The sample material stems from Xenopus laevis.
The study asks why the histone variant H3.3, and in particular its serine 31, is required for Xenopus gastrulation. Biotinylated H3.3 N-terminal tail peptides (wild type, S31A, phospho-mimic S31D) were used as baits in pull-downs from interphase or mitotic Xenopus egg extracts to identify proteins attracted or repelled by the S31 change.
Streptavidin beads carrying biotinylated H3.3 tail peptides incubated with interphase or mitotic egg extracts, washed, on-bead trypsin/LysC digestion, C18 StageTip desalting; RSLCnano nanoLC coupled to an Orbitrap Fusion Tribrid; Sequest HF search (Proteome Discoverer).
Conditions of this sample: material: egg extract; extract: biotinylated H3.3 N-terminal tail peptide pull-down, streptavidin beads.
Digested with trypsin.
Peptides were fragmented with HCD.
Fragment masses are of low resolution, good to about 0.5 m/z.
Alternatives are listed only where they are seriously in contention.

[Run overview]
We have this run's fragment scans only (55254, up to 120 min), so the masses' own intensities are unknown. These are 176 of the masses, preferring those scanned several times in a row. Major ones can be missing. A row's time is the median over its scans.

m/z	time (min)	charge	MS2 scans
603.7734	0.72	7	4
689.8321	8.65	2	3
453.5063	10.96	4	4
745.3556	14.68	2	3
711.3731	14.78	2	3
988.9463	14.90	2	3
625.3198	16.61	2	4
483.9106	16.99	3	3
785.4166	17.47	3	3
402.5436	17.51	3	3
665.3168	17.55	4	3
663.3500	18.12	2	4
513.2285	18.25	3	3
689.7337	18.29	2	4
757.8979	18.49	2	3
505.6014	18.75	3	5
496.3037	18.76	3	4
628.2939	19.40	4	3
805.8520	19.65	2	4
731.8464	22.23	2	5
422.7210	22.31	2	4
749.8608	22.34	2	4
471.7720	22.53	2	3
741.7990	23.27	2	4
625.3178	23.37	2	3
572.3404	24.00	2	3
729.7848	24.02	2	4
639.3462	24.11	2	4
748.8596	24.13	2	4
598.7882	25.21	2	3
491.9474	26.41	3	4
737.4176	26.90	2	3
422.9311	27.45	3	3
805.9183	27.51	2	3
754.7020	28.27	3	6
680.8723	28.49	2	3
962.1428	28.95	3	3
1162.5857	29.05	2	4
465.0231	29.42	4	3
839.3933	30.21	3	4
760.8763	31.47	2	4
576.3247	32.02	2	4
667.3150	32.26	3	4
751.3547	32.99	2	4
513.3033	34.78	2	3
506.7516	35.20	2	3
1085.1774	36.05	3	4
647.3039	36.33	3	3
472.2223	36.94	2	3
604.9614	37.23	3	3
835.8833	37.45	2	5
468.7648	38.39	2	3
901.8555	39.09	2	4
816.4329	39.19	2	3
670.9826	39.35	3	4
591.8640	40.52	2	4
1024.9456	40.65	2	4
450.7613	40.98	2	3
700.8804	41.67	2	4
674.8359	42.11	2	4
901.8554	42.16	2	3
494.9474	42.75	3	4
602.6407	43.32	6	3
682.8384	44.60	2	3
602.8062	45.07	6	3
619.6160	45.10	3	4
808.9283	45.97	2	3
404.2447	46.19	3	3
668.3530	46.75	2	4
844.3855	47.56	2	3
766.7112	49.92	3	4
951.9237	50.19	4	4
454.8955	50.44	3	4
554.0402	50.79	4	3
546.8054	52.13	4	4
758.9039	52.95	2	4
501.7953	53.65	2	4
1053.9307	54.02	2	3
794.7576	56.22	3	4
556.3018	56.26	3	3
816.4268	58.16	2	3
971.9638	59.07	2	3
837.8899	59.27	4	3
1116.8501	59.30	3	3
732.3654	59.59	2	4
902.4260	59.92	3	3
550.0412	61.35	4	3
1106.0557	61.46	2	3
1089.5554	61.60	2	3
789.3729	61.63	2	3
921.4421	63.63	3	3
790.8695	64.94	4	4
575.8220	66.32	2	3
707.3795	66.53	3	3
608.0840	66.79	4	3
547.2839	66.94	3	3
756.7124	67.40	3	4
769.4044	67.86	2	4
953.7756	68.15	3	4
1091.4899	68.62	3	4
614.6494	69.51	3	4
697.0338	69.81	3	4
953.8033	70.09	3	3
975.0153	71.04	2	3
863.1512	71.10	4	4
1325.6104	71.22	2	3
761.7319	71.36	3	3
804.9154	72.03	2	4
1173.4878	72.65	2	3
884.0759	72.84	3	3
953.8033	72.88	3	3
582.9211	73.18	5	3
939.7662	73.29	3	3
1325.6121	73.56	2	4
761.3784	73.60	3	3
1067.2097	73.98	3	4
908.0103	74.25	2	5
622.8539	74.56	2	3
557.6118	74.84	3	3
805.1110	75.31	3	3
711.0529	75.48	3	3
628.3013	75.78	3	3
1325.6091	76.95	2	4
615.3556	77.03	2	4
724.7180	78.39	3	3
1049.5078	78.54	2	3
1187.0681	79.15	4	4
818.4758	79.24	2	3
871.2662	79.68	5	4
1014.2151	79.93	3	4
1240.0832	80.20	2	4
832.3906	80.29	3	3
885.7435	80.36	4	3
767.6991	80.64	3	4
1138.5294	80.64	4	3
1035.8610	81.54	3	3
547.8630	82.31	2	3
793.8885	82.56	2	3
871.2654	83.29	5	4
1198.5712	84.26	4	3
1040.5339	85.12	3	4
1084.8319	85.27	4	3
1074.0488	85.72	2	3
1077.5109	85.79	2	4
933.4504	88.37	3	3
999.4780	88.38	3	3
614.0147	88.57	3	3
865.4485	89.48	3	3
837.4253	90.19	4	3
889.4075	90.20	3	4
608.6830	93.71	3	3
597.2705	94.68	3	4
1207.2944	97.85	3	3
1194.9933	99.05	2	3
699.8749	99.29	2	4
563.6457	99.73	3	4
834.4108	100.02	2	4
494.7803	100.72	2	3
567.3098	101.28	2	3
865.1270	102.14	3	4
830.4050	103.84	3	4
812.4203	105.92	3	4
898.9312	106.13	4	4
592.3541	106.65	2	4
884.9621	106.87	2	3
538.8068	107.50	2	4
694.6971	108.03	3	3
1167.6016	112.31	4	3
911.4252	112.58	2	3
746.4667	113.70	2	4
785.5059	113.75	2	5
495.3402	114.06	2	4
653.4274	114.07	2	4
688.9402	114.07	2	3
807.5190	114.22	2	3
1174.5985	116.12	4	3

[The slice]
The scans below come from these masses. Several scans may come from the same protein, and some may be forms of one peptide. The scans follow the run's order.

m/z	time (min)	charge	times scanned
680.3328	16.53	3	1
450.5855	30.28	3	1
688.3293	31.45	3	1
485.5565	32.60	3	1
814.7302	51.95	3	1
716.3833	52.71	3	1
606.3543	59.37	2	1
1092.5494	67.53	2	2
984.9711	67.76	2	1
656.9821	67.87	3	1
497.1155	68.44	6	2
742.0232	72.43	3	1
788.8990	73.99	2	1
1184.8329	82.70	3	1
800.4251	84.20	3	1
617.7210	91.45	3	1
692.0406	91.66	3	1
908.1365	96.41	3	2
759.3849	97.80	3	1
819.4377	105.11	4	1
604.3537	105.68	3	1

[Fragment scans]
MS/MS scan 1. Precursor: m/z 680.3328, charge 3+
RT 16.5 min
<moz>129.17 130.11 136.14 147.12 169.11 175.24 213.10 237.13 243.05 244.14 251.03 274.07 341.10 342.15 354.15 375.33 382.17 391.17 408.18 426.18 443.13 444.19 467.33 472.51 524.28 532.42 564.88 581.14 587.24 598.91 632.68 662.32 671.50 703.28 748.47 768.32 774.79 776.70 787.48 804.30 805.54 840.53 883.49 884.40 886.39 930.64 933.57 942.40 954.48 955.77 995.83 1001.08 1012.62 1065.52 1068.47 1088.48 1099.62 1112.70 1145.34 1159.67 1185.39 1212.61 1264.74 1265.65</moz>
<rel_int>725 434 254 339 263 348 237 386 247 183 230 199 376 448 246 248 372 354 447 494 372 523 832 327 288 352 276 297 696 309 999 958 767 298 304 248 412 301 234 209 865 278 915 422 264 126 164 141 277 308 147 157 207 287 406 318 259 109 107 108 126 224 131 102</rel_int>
Interpreted peaks: y1 +R 175.24, y3 +IS 375.33, y5 +PD 587.24, y8 +PAK 883.49, y9 +A 954.48, y11 +GG 1068.47, y13 +PV 1264.74, y13^2 632.68, y16^2 +GSS 748.47, y17^2 +G 776.70, y18^2 +G 805.54, y21^2 +DDA 955.77, y8+i 884.40, y13+i 1265.65
Likeliest peptide: QDDAGGGSSPVGGAPAKPDISR [99%]

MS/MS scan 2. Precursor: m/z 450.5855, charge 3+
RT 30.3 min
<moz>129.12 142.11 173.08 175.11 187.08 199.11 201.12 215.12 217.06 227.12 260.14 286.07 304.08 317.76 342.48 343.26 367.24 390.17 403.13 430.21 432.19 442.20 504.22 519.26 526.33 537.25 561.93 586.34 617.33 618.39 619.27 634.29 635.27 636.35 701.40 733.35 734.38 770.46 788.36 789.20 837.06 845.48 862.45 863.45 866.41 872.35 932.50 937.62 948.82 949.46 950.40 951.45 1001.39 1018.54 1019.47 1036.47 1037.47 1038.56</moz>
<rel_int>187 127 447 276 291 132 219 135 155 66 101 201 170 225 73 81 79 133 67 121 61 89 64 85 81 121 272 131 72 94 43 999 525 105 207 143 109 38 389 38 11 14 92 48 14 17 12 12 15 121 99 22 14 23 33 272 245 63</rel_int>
Interpreted peaks: y1 +R 175.11, y3 +SK 390.17, y4 +F 537.25, y5 +P 634.29, y5^2 317.76, y6 +V 733.35, y6^2 367.24, y7 +E 862.45, y7^2 432.19, y8 +S 949.46, y9 +S 1036.47, b2 +IT 215.12, y9-H2O 1018.54, a2 187.08, a3 or y2-NH3 286.07, y4-H2O or y9^2 519.26, y5+i 635.27, y7+i 863.45
Likeliest peptide: ITVSSEVPFSKR [99%]

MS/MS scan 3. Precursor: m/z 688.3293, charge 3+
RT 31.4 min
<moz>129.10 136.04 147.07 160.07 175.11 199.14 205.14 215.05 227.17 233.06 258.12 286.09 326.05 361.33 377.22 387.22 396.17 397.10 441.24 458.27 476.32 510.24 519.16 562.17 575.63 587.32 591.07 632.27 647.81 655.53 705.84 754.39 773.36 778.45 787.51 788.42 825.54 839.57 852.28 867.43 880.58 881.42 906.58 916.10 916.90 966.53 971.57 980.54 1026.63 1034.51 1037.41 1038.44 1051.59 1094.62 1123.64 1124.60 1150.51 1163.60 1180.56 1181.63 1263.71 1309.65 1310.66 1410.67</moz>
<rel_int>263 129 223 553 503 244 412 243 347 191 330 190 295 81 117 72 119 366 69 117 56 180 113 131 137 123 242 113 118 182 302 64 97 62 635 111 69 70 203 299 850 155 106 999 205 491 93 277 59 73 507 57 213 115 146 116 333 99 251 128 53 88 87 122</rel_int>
Interpreted peaks: y1 +K 147.07, y4 +AEE 476.32, y7 +PLS 773.36, y9 +PR 1026.63, y10 +P 1123.64, y10^2 562.17, y11 +G 1180.56, y11^2 591.07, y12 +E 1309.65, y12^2 655.53, y13 +T 1410.67, y13^2 705.84, y14^2 +Y 787.51, y15^2 +E 852.28, y16^2 +G 880.58, y16^3 587.32, y17^2 +A 916.10, y18^2 +T 966.53, b2 +MT 233.06, b4 +AG 361.33, b7 +EYT 754.39, b10 +EGP 1037.41, b10^2 519.16, y1-H2O 129.10, y2-H2O 258.12, y4-H2O 458.27, y11-NH3 1163.60, y14-H2O^2 778.45, b2-H2O 215.05, b3-H2O 286.09, b10-H2O^2 510.24, a2 205.14, immonium Y 136.04, b10+i 1038.44, y10+i 1124.60, y11+i 1181.63, y12+i 1310.66
Likeliest peptide: MTAGEYTEGPPRPLSAEEK [99%]

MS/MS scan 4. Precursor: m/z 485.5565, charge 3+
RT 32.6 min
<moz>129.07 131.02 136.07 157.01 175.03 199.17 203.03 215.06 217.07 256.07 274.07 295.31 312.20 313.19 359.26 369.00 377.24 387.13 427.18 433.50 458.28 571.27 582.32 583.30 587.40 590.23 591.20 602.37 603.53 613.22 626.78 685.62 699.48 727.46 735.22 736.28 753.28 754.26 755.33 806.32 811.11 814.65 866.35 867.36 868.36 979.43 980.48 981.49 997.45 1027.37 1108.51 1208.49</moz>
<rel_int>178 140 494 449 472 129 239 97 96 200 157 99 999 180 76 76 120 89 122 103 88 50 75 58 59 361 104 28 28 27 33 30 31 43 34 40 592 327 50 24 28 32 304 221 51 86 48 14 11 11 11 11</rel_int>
Interpreted peaks: y2 +HR 312.20, y3 +D 427.18, y4 +Y 590.23, y5 +Y 753.28, y5^2 377.24, y6 +L 866.35, y7 +L 979.43, y8 +E 1108.51, y10^2 +GS 626.78, b2 +SD 203.03, b6^2 295.31, y5-H2O 735.22, y5-NH3 736.28, b6-H2O 571.27, y1-H2O or y2^2 157.01, y1 or a2 175.03, b8^2 or y6^2 433.50, immonium Y 136.07, y4+i 591.20, y5+i 754.26, y7+i 980.48
Likeliest peptide: SDGSELLYYDHR [99%]

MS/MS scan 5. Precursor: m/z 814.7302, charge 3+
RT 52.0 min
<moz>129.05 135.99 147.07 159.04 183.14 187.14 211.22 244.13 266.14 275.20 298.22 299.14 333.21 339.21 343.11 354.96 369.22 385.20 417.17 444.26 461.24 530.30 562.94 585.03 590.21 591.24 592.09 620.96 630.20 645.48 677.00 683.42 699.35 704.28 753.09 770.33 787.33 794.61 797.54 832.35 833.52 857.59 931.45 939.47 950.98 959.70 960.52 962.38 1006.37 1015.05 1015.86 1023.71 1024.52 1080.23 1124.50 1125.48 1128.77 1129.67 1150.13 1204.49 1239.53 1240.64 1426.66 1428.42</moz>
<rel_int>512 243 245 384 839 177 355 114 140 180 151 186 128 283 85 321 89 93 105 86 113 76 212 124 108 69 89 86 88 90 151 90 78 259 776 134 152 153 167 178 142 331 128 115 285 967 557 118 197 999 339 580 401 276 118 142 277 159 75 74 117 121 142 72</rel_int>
Interpreted peaks: y1 +K 147.07, y2 +K 275.20, y3 +W 461.24, y4 +E 590.21, y5 +N 704.28, y6 +K 832.35, y8 +YE 1124.50, y8^2 562.94, y9 +D 1239.53, y11^2 +NW 770.33, y13^2 +SS 857.59, y15^2 +GF 959.70, y16^2 +Q 1023.71, y17^2 +I 1080.23, y18^2 +P 1128.77, y18^3 753.09, b2 +VS 187.14, y1-H2O 129.05, y3-NH3 444.26, b3-H2O 266.14, a4 369.22, immonium Y 135.99, immonium W 159.04
Likeliest peptide: VSPIQGFSSNWDYEKNEWKK [99%]

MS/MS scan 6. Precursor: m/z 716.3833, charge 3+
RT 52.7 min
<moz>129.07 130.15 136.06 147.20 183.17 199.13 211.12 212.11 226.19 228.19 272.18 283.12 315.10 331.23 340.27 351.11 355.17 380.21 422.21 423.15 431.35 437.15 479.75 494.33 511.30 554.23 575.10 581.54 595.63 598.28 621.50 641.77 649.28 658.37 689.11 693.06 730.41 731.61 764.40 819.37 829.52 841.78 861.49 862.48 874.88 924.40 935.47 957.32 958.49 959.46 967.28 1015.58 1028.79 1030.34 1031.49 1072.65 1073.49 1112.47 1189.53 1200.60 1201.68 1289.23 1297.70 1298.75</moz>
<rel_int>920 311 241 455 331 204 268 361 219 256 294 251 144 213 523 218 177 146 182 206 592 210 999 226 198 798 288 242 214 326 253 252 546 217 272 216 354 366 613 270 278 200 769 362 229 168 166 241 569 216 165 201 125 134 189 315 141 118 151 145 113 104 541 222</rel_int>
Interpreted peaks: y2 +PR 272.18, y5 +PGQ 554.23, y7 +PL 764.40, y8 +P 861.49, y8^2 431.35, y9 +P 958.49, y9^2 479.75, y10 +G 1015.58, y11 +G 1072.65, y13 +GA 1200.60, y14 +P 1297.70, y17^2 +PNQ 819.37, b6 511.30, b14 1189.53, b14^2 595.63, b3-H2O 212.11, b5-H2O 422.21, y14^2 or y6-H2O 649.28, y8+i 862.48, y11+i 1073.49, y13+i 1201.68, y14+i 1298.75
Likeliest peptide: ASAPLAPNQPGAGGPPPLPGQPR [99%]

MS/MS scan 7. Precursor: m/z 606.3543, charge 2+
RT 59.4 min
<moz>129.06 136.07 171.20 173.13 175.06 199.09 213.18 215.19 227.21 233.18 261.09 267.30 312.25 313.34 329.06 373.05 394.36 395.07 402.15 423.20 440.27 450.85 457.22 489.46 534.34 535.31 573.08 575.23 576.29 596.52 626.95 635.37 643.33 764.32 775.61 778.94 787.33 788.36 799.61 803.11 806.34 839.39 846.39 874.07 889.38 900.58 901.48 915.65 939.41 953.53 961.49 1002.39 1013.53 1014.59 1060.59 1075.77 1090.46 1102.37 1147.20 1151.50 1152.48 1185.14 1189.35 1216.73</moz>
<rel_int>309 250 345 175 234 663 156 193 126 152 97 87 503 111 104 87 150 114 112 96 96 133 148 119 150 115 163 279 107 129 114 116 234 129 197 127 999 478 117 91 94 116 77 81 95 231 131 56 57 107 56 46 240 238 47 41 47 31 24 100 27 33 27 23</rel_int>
Interpreted peaks: y1 +R 175.06, y5 575.23, y7 +PD 787.33, y7^2 394.36, y8 +L 900.58, y8^2 450.85, y9 +L 1013.53, b2 +VV 199.09, b3 +L 312.25, a2 171.20, y5+i 576.29, y7+i 788.36, y8+i 901.48
Likeliest peptide: VVLLPDSALER [98%]

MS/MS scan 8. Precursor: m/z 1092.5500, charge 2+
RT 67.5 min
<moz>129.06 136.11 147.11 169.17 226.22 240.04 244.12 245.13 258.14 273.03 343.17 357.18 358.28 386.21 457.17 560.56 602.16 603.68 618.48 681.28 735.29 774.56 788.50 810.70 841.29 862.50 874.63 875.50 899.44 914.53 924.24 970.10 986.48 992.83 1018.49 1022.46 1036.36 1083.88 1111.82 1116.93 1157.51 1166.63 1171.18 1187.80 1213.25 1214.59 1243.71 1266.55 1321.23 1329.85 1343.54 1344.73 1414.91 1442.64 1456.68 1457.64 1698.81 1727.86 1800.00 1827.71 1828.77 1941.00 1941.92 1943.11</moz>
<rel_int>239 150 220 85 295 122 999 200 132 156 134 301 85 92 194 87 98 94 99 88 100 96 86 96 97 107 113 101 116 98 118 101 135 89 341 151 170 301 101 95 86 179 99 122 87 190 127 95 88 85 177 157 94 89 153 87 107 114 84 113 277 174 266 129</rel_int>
Interpreted peaks: y1 +K 147.11, y2 +P 244.12, y3 +L 357.18, y11 1166.63, y15 1727.86, b3 +(ac)-ASG 258.14, b4 +Q 386.21, b5 +A 457.17, b8 +EEF 862.50, b9 +R 1018.49, b11 +PV 1214.59, b12 +E 1343.54, b13 +L 1456.68, b16 +GGQ 1698.81, b17 +E 1827.71, b17^2 914.53, b18 +L 1941.00, y1-H2O 129.06, y2-H2O 226.22, b3-H2O 240.04, parent-H2O^2 1083.88, y3+i 358.28, b12+i 1344.73, b13+i 1457.64
Likeliest peptide: (ac)-ASGQAEEFRPVELGGQELPK [99%]

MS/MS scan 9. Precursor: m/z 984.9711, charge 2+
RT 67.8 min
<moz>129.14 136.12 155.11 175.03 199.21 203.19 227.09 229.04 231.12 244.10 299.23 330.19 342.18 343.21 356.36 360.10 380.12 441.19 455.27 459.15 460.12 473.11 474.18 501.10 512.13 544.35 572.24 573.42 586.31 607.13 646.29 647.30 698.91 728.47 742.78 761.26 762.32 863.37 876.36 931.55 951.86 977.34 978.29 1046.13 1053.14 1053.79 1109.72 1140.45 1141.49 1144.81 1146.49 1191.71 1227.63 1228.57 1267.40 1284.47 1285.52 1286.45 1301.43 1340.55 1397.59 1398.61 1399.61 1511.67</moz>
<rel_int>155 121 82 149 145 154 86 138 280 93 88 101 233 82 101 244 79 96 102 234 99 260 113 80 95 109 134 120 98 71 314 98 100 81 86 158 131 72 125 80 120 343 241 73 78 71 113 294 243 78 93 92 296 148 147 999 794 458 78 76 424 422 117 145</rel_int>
Interpreted peaks: y1 +R 175.03, y6 646.29, y7 +D 761.26, y8 +D 876.36, y9 +T 977.34, y10 +Y 1140.45, y12 +GS 1284.47, y13 +L 1397.59, b2 +VM 231.12, b3 +V 330.19, b4 +E 459.15, b5 +L 572.24, y2-NH3 229.04, b4-H2O 441.19, a2 203.19, a5 544.35, immonium Y 136.12, b4+i 460.12, y6+i 647.30, y9+i 978.29, y10+i 1141.49, y12+i 1285.52, y13+i 1398.61
Likeliest peptide: VMVELLGSYTDDNASQAR [99%]

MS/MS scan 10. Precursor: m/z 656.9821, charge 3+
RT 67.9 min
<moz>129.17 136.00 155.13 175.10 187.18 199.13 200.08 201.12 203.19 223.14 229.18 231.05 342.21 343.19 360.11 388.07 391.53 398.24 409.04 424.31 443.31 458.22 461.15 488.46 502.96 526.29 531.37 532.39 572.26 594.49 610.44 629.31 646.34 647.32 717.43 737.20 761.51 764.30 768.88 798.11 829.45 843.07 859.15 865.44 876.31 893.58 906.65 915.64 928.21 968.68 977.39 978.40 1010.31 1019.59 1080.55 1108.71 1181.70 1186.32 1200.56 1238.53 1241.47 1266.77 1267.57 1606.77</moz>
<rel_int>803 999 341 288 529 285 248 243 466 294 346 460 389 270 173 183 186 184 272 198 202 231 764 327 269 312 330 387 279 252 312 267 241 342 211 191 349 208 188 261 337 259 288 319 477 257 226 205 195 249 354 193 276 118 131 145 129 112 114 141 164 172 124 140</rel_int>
The same neutral mass as scan 9, in a different charge state and at about the same time. Shared peaks include that scan's b2, b5, y1, y6, y7, y8 and y9.
Interpreted peaks: y1 +R 175.10, y4 +SQA 461.15, y5 +A 532.39, y6 +N 646.34, y7 +D 761.51, y8 +D 876.31, y9 +T 977.39, b2 +VM 231.05, b5 +VEL 572.26, b8 +LGS 829.45, y6-NH3 629.31, a2 203.19, immonium Y 136.00, y9+i 978.40
Likeliest peptide: VMVELLGSYTDDNASQAR [99%]

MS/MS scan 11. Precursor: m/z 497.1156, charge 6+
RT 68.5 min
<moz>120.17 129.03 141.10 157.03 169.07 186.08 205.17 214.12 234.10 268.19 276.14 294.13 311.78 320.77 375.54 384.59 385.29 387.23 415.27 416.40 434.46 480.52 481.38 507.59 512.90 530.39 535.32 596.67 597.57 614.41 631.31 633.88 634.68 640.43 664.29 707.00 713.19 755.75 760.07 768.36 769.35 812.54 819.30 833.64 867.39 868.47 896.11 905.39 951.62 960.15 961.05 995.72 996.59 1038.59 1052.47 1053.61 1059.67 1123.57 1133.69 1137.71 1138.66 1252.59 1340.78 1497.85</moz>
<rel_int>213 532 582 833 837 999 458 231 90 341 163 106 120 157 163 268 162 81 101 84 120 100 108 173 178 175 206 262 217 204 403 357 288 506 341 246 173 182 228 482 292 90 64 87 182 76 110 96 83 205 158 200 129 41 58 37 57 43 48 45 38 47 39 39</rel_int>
Interpreted peaks: y4 530.39, y5 +T 631.31, y6 +H 768.36, y7 +V 867.39, y7^2 434.46, y11 1340.78, y16^2 960.15, y16^3 640.43, y17^2 +A 995.72, y17^3 664.29, y18^3 +K 707.00, y19^3 +F 755.75, y21^3 +AV 812.54, b2 +NV 214.12, b15^2 819.30, y1-H2O 129.03, b12-NH3 1252.59, a2 186.08, b7 or b13^2 713.19, immonium F 120.17, y6+i 769.35, y7+i 868.47
Likeliest peptide: NVTMPAVFKAPIRPDIVNFVHTNLRK [99%]

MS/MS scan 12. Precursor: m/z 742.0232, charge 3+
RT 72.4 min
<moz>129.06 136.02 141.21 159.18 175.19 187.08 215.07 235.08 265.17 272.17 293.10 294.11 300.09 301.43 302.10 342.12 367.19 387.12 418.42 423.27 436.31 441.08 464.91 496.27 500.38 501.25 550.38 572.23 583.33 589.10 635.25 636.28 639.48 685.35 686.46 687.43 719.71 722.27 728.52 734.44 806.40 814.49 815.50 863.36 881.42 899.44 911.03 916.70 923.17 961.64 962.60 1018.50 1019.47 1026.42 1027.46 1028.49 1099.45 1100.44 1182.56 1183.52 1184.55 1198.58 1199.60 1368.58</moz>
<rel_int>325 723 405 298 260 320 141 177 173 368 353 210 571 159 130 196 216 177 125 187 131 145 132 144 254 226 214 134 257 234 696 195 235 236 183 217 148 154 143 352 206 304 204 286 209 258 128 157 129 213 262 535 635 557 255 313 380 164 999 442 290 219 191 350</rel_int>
Interpreted peaks: y2 +FK 294.11, y3 +E 423.27, y5 +PD 635.25, y6 +V 734.44, y7 +E 863.36, y8 +Y 1026.42, b2 +AG 129.06, b9 881.42, b9^2 441.08, b10 +F 1028.49, b11 +A 1099.45, b11^2 550.38, b12 +V 1198.58, b8-H2O 806.40, immonium Y 136.02, y5+i 636.28, y8+i 1027.46, b11+i 1100.44, b12+i 1199.60
Likeliest peptide: AGQDTHTIGFAVYEVPDEFK [99%]

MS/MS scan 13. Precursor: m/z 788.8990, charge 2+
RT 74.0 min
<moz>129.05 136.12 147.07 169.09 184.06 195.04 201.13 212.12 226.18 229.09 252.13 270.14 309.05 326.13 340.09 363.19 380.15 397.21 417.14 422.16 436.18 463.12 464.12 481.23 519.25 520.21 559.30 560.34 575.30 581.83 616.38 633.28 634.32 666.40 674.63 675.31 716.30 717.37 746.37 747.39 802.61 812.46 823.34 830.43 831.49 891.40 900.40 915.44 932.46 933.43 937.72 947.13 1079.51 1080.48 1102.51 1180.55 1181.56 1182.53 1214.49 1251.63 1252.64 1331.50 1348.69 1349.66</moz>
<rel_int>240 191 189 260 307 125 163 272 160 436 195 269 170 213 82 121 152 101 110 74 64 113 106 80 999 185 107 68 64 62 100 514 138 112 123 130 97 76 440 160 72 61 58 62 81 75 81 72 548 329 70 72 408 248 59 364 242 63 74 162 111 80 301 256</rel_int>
Interpreted peaks: y1 +K 147.07, y3 +QF 422.16, y4 +P 519.25, y5 +N 633.28, y6 +I 746.37, y7 +W 932.46, y8 +F 1079.51, y9 +T 1180.55, y10 +A 1251.63, y11 +P 1348.69, y11^2 675.31, b2 +NN 229.09, b3 +P 326.13, b4 +A 397.21, y1-H2O 129.05, y7-NH3 915.44, y9-H2O^2 581.83, y11-NH3 1331.50, b2-NH3 212.12, b3-NH3 309.05, b4-NH3 380.15, b5-NH3 481.23, a2 201.13, y4+i 520.21, y5+i 634.32, y6+i 747.39, y7+i 933.43, y8+i 1080.48, y9+i 1181.56, y10+i 1252.64, y11+i 1349.66
Likeliest peptide: NNPATFWINPQFK [99%]

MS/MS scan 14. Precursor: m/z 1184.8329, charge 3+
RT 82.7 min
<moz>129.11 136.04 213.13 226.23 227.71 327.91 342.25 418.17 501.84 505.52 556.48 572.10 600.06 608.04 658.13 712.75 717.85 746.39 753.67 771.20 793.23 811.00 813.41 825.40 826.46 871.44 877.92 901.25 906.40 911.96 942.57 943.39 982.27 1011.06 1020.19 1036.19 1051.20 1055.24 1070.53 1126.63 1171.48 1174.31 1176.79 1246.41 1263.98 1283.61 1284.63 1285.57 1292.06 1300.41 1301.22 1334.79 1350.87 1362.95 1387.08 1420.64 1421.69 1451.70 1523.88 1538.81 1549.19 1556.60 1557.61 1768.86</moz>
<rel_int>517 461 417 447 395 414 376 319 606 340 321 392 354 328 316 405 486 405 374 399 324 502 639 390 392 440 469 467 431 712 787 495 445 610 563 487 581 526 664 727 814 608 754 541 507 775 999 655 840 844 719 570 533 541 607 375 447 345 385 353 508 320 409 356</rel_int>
Interpreted peaks: y7 825.40, b19^2 1070.53, b25^2 1421.69, y1-H2O 129.11, y11 or b11 1283.61, b14 or y27^2 1556.60
Likeliest peptide: HSDTQELDEEVSADLPDEEELTEDDVDDSFK selected as M+1 [55%]

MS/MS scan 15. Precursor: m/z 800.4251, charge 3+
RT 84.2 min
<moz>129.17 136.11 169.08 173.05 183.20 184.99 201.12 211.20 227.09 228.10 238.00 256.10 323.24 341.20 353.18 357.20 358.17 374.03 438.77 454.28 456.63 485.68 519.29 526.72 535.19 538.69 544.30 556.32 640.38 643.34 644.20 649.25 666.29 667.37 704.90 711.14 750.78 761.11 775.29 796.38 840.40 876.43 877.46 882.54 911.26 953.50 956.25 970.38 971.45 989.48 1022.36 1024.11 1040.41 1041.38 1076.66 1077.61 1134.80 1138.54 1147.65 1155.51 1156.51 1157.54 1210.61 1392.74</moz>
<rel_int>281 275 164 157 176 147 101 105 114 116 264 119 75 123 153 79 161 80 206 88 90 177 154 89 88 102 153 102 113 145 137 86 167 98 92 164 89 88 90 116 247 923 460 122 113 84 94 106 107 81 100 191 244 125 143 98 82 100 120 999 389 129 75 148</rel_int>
Interpreted peaks: y4 519.29, y5 +F 666.29, y7 +PI 876.43, y7^2 438.77, y8 +I 989.48, y9 +S 1076.66, y10 +A 1147.65, b2 +AL 184.99, b4 +IR 454.28, b7 +QEE 840.40, b8 +A 911.26, b9 +E 1040.41, b10 +D 1155.51, y5-NH3 649.25, y8-H2O 971.45, y7+i 877.46, b9+i 1041.38, y9+i 1077.61, b10+i 1156.51
Likeliest peptide: ALIRQEEAEDPASIPIFWVSK [99%]

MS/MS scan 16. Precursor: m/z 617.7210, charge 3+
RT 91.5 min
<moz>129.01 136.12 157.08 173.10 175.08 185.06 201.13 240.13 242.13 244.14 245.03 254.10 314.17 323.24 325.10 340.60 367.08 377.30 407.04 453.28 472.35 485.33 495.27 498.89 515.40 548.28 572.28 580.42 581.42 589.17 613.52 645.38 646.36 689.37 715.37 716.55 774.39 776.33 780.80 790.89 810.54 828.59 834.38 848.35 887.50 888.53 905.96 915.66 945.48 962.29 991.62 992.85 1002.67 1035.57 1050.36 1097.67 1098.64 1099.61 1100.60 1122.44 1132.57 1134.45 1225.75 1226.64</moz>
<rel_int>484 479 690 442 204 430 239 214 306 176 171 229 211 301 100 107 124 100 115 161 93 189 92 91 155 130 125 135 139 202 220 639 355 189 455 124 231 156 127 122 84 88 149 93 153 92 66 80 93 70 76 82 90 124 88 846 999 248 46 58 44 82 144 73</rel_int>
Interpreted peaks: y1 +R 175.08, y3^2 +LI 201.13, y4 +F 548.28, y5 +P 645.38, y5^2 323.24, y6 +E 774.39, y7 +L 887.50, y9 +PL 1097.67, y10 +K 1225.75, y10^2 613.52, y13^2 +ILQ 790.89, b2 +AL 185.06, b3-H2O 254.10, a3 244.14, a2 or y1-H2O 157.08, y5+i 646.36, y7+i 888.53, y10+i 1226.64
Likeliest peptide: ALSILQKPLLEPFLIR [99%]

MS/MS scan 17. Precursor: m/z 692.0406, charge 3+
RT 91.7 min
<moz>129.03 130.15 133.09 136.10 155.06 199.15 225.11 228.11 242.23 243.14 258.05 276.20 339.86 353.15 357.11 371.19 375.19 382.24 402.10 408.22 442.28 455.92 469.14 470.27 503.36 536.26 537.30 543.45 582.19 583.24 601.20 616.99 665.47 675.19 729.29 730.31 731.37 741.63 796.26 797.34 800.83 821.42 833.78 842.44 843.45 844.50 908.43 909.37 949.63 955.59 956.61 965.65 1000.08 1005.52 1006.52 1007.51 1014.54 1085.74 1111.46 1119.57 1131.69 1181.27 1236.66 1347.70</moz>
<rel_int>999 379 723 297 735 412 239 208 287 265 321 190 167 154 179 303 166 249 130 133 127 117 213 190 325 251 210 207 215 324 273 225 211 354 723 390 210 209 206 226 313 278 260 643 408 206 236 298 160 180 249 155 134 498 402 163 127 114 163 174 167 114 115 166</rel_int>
Interpreted peaks: y2 +EK 276.20, y4 +FL 536.26, y7 +GDI 821.42, y8 +S 908.43, y9 +P 1005.52, y9^2 503.36, y10 +N 1119.57, y11^2 +I 616.99, b3 +MIH 382.24, b4 +S 469.14, b5 +L 582.19, b6 +F 729.29, b7 +L 842.44, y1-H2O 129.03, y3-H2O 371.19, b11-NH3 1236.66, b8 or b17-H2O^2 955.59, b6+i 730.31, y9+i 1006.52
Likeliest peptide: MIHSLFLINPSGDIFLEK [99%]

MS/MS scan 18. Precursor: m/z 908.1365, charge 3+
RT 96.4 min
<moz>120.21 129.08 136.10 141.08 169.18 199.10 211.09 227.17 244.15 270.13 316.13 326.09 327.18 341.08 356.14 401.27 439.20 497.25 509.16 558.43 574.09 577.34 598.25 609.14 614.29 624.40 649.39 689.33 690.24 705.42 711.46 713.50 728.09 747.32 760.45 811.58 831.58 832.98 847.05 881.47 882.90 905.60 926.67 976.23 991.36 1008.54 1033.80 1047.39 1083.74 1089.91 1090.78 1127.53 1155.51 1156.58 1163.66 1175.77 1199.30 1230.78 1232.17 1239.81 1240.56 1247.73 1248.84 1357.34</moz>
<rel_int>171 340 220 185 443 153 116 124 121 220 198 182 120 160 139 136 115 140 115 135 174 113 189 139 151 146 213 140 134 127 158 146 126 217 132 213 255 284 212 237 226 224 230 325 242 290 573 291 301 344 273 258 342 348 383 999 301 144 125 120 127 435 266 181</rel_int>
Interpreted peaks: y13^2 747.32, y14^2 +E 811.58, y16^2 +TE 926.67, y17^2 +V 976.23, y18^2 +D 1033.80, y19^2 +I 1089.91, y20^2 +F 1163.66, y21^2 +A 1199.30, y22^2 +P 1247.73, b3 +(ac)-SVP 326.09, b11 1230.78, y1-H2O 129.08, b2-H2O 211.09, y12^2 or y18^3 689.33, immonium F 120.21, immonium Y 136.10
Likeliest peptide: (ac)-SVPAFIDVTEEDQAAELRAYLKSK [90%]

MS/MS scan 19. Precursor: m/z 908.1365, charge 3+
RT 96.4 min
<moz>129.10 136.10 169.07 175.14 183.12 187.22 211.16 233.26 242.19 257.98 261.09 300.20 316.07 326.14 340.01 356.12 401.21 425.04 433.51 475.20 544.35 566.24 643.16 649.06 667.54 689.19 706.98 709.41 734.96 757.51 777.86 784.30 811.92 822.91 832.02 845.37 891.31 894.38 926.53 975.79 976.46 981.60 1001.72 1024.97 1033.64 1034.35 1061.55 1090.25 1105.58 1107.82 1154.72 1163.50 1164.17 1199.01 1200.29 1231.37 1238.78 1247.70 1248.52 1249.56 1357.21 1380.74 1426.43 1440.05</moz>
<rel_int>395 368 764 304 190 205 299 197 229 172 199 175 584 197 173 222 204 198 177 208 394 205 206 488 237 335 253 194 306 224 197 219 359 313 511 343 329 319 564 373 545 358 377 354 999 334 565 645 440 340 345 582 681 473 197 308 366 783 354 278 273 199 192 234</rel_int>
Same precursor as scan 18 and at about the same time. Shared peaks include that scan's y14^2, y16^2, y17^2, y18^2, y19^2, y20^2, y21^2 and y22^2.
Interpreted peaks: y4 475.20, y6 +AY 709.41, y7^2 +R 433.51, y9 +EL 1107.82, y14^2 811.92, y16^2 +TE 926.53, y17^2 +V 976.46, y18^2 +D 1033.64, y19^2 +I 1090.25, y20^2 +F 1163.50, y21^2 +A 1199.01, y22^2 +P 1247.70, b3 +(ac)-SVP 326.14, b5 +AF 544.35, y1-H2O 129.10, b2-H2O 211.16, immonium Y 136.10
Likeliest peptide: (ac)-SVPAFIDVTEEDQAAELRAYLKSK [99%]

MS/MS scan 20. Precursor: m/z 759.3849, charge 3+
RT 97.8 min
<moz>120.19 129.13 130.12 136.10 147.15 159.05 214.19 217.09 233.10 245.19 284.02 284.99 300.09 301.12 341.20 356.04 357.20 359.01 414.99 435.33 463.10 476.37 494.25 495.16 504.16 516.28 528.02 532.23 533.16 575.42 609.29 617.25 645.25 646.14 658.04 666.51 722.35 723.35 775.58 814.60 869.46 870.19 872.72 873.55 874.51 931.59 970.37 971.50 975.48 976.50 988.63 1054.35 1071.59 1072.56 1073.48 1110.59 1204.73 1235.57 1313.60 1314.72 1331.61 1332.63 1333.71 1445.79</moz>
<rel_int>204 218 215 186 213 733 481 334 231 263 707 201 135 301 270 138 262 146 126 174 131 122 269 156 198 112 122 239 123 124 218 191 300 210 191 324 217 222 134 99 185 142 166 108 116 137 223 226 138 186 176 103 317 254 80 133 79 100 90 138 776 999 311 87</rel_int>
Interpreted peaks: y1 +K 147.15, y3 +PL 357.20, y4 +H 494.25, y5 +D 609.29, y6 +I 722.35, y7 +F 869.46, y7^2 435.33, y8 +T 970.37, y9 +T 1071.59, y11 +PY 1331.61, y11^2 666.51, y12^2 +L 723.35, y17^2 988.63, b2 +WN 301.12, y1-H2O 129.13, y11-H2O 1313.60, b2-NH3 284.02, immonium Y 136.10, immonium W 159.05, y9+i 1072.56
Likeliest peptide: WNPFSEALPYTTFIDHPLK [99%]

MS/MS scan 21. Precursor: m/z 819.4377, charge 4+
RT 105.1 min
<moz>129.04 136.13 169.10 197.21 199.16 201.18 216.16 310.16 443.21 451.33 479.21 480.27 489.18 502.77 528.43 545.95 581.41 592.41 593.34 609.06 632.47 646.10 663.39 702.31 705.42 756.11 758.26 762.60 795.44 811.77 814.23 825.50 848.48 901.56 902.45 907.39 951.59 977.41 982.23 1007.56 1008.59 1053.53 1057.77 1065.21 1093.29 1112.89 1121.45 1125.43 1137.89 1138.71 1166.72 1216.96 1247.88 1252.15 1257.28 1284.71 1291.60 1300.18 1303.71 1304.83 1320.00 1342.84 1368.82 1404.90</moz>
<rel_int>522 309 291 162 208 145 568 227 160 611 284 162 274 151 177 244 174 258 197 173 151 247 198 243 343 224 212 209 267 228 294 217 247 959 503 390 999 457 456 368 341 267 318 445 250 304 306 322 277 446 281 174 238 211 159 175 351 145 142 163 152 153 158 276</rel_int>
Interpreted peaks: y4 479.21, y5 +I 592.41, y6 +L 705.42, y8 +PV 901.56, y8^2 451.33, y14^2 758.26, y20^2 1093.29, b5 663.39, b7 +GQ 848.48, b8 +E 977.41, b8^2 489.18, b9^2 +L 545.95, b10^2 +A 581.41, b26^3 982.23, y13-NH3 1368.82, a1 or y1-H2O 129.04, b6-H2O or b12^2 702.31, y19^2 or y10 1057.77, y8+i 902.45
Likeliest peptide: RFEETGQELAELLDEEKLSGVPVLIFANK [99%]

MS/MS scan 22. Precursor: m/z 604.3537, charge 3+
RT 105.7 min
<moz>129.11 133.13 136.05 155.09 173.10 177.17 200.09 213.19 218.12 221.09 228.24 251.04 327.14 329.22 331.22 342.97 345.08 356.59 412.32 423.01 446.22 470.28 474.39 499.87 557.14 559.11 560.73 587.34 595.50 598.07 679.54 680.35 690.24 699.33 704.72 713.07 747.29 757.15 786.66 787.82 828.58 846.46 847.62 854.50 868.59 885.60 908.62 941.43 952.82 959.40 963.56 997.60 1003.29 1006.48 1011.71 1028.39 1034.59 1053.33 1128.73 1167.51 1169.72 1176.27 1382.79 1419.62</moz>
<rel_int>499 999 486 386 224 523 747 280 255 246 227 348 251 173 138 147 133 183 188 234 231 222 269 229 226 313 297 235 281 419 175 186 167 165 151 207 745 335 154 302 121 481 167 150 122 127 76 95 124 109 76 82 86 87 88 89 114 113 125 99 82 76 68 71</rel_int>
Interpreted peaks: none made
Likeliest peptide: no reliable match

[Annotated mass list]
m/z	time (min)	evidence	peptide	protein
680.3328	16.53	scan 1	QDDAGGGSSPVGGAPAKPDISR	vasp.L
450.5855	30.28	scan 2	ITVSSEVPFSKR	rpl22
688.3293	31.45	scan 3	MTAGEYTEGPPRPLSAEEK	Pabpn1l-a
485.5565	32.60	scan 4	SDGSELLYYDHR	Cytochrome c oxidase subunit 4 (A0A974H0J7)
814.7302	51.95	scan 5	VSPIQGFSSNWDYEKNEWKK	Cytochrome c oxidase subunit 4 (A0A974H0J7)
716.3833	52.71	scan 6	ASAPLAPNQPGAGGPPPLPGQPR	ylpm1.L
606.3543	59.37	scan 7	VVLLPDSALER	ylpm1.L
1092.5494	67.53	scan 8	(ac)-ASGQAEEFRPVELGGQELPK	tprg1.L
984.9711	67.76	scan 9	VMVELLGSYTDDNASQAR	eif3m
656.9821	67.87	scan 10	VMVELLGSYTDDNASQAR	eif3m
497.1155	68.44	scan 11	NVTMPAVFKAPIRPDIVNFVHTNLRK	rpl4-b
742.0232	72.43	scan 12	AGQDTHTIGFAVYEVPDEFK	capn11.L
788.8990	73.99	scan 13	NNPATFWINPQFK	capn11.L
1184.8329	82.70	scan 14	HSDTQELDEEVSADLPDEEELTEDDVDDSFK selected as M+1 (uncertain)	capn11.L, if the peptide is right
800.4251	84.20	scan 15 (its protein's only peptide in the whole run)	ALIRQEEAEDPASIPIFWVSK	a variant or close relative of plk1 (rests on one peptide)
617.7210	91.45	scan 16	ALSILQKPLLEPFLIR	RBR-type E3 ubiquitin transferase (A0A974DVV2)
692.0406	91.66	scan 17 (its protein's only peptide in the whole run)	MIHSLFLINPSGDIFLEK	ap3m2.S (rests on one peptide)
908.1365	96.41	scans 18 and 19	(ac)-SVPAFIDVTEEDQAAELRAYLKSK	eif3m
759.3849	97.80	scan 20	WNPFSEALPYTTFIDHPLK	tprg1.L
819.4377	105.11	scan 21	RFEETGQELAELLDEEKLSGVPVLIFANK	arl3
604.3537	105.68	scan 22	not assigned	-

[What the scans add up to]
- Scans 4 and 5: 2 peptides of Cytochrome c oxidase subunit 4 (XELAEV_18046381mg, A0A974H0J7). These scans cover residues 36-47 and 155-174 of its 174 residues.
- Scans 6 and 7: 2 peptides of YLP motif-containing protein 1 (ylpm1.L, A0A1L8F978). These scans cover residues 1342-1364 and 2227-2237 of its 2701 residues.
- Scans 8 and 20: 2 peptides of MGC68514 protein (tprg1.L, Q6P416). These scans cover residues 2-21 and 171-189 of its 264 residues.
- Scans 9, 10, 18 and 19: 2 peptides of Eukaryotic translation initiation factor 3 subunit M (eif3m, Q7ZYU8). These scans cover residues 2-25 and 184-201 of its 374 residues.
- Scans 12 and 13: 2 peptides of Calpain-1 catalytic subunit (capn11.L, Q6PAF2). These scans cover residues 379-391 and 425-444 of its 704 residues. Scan 14 may belong here too.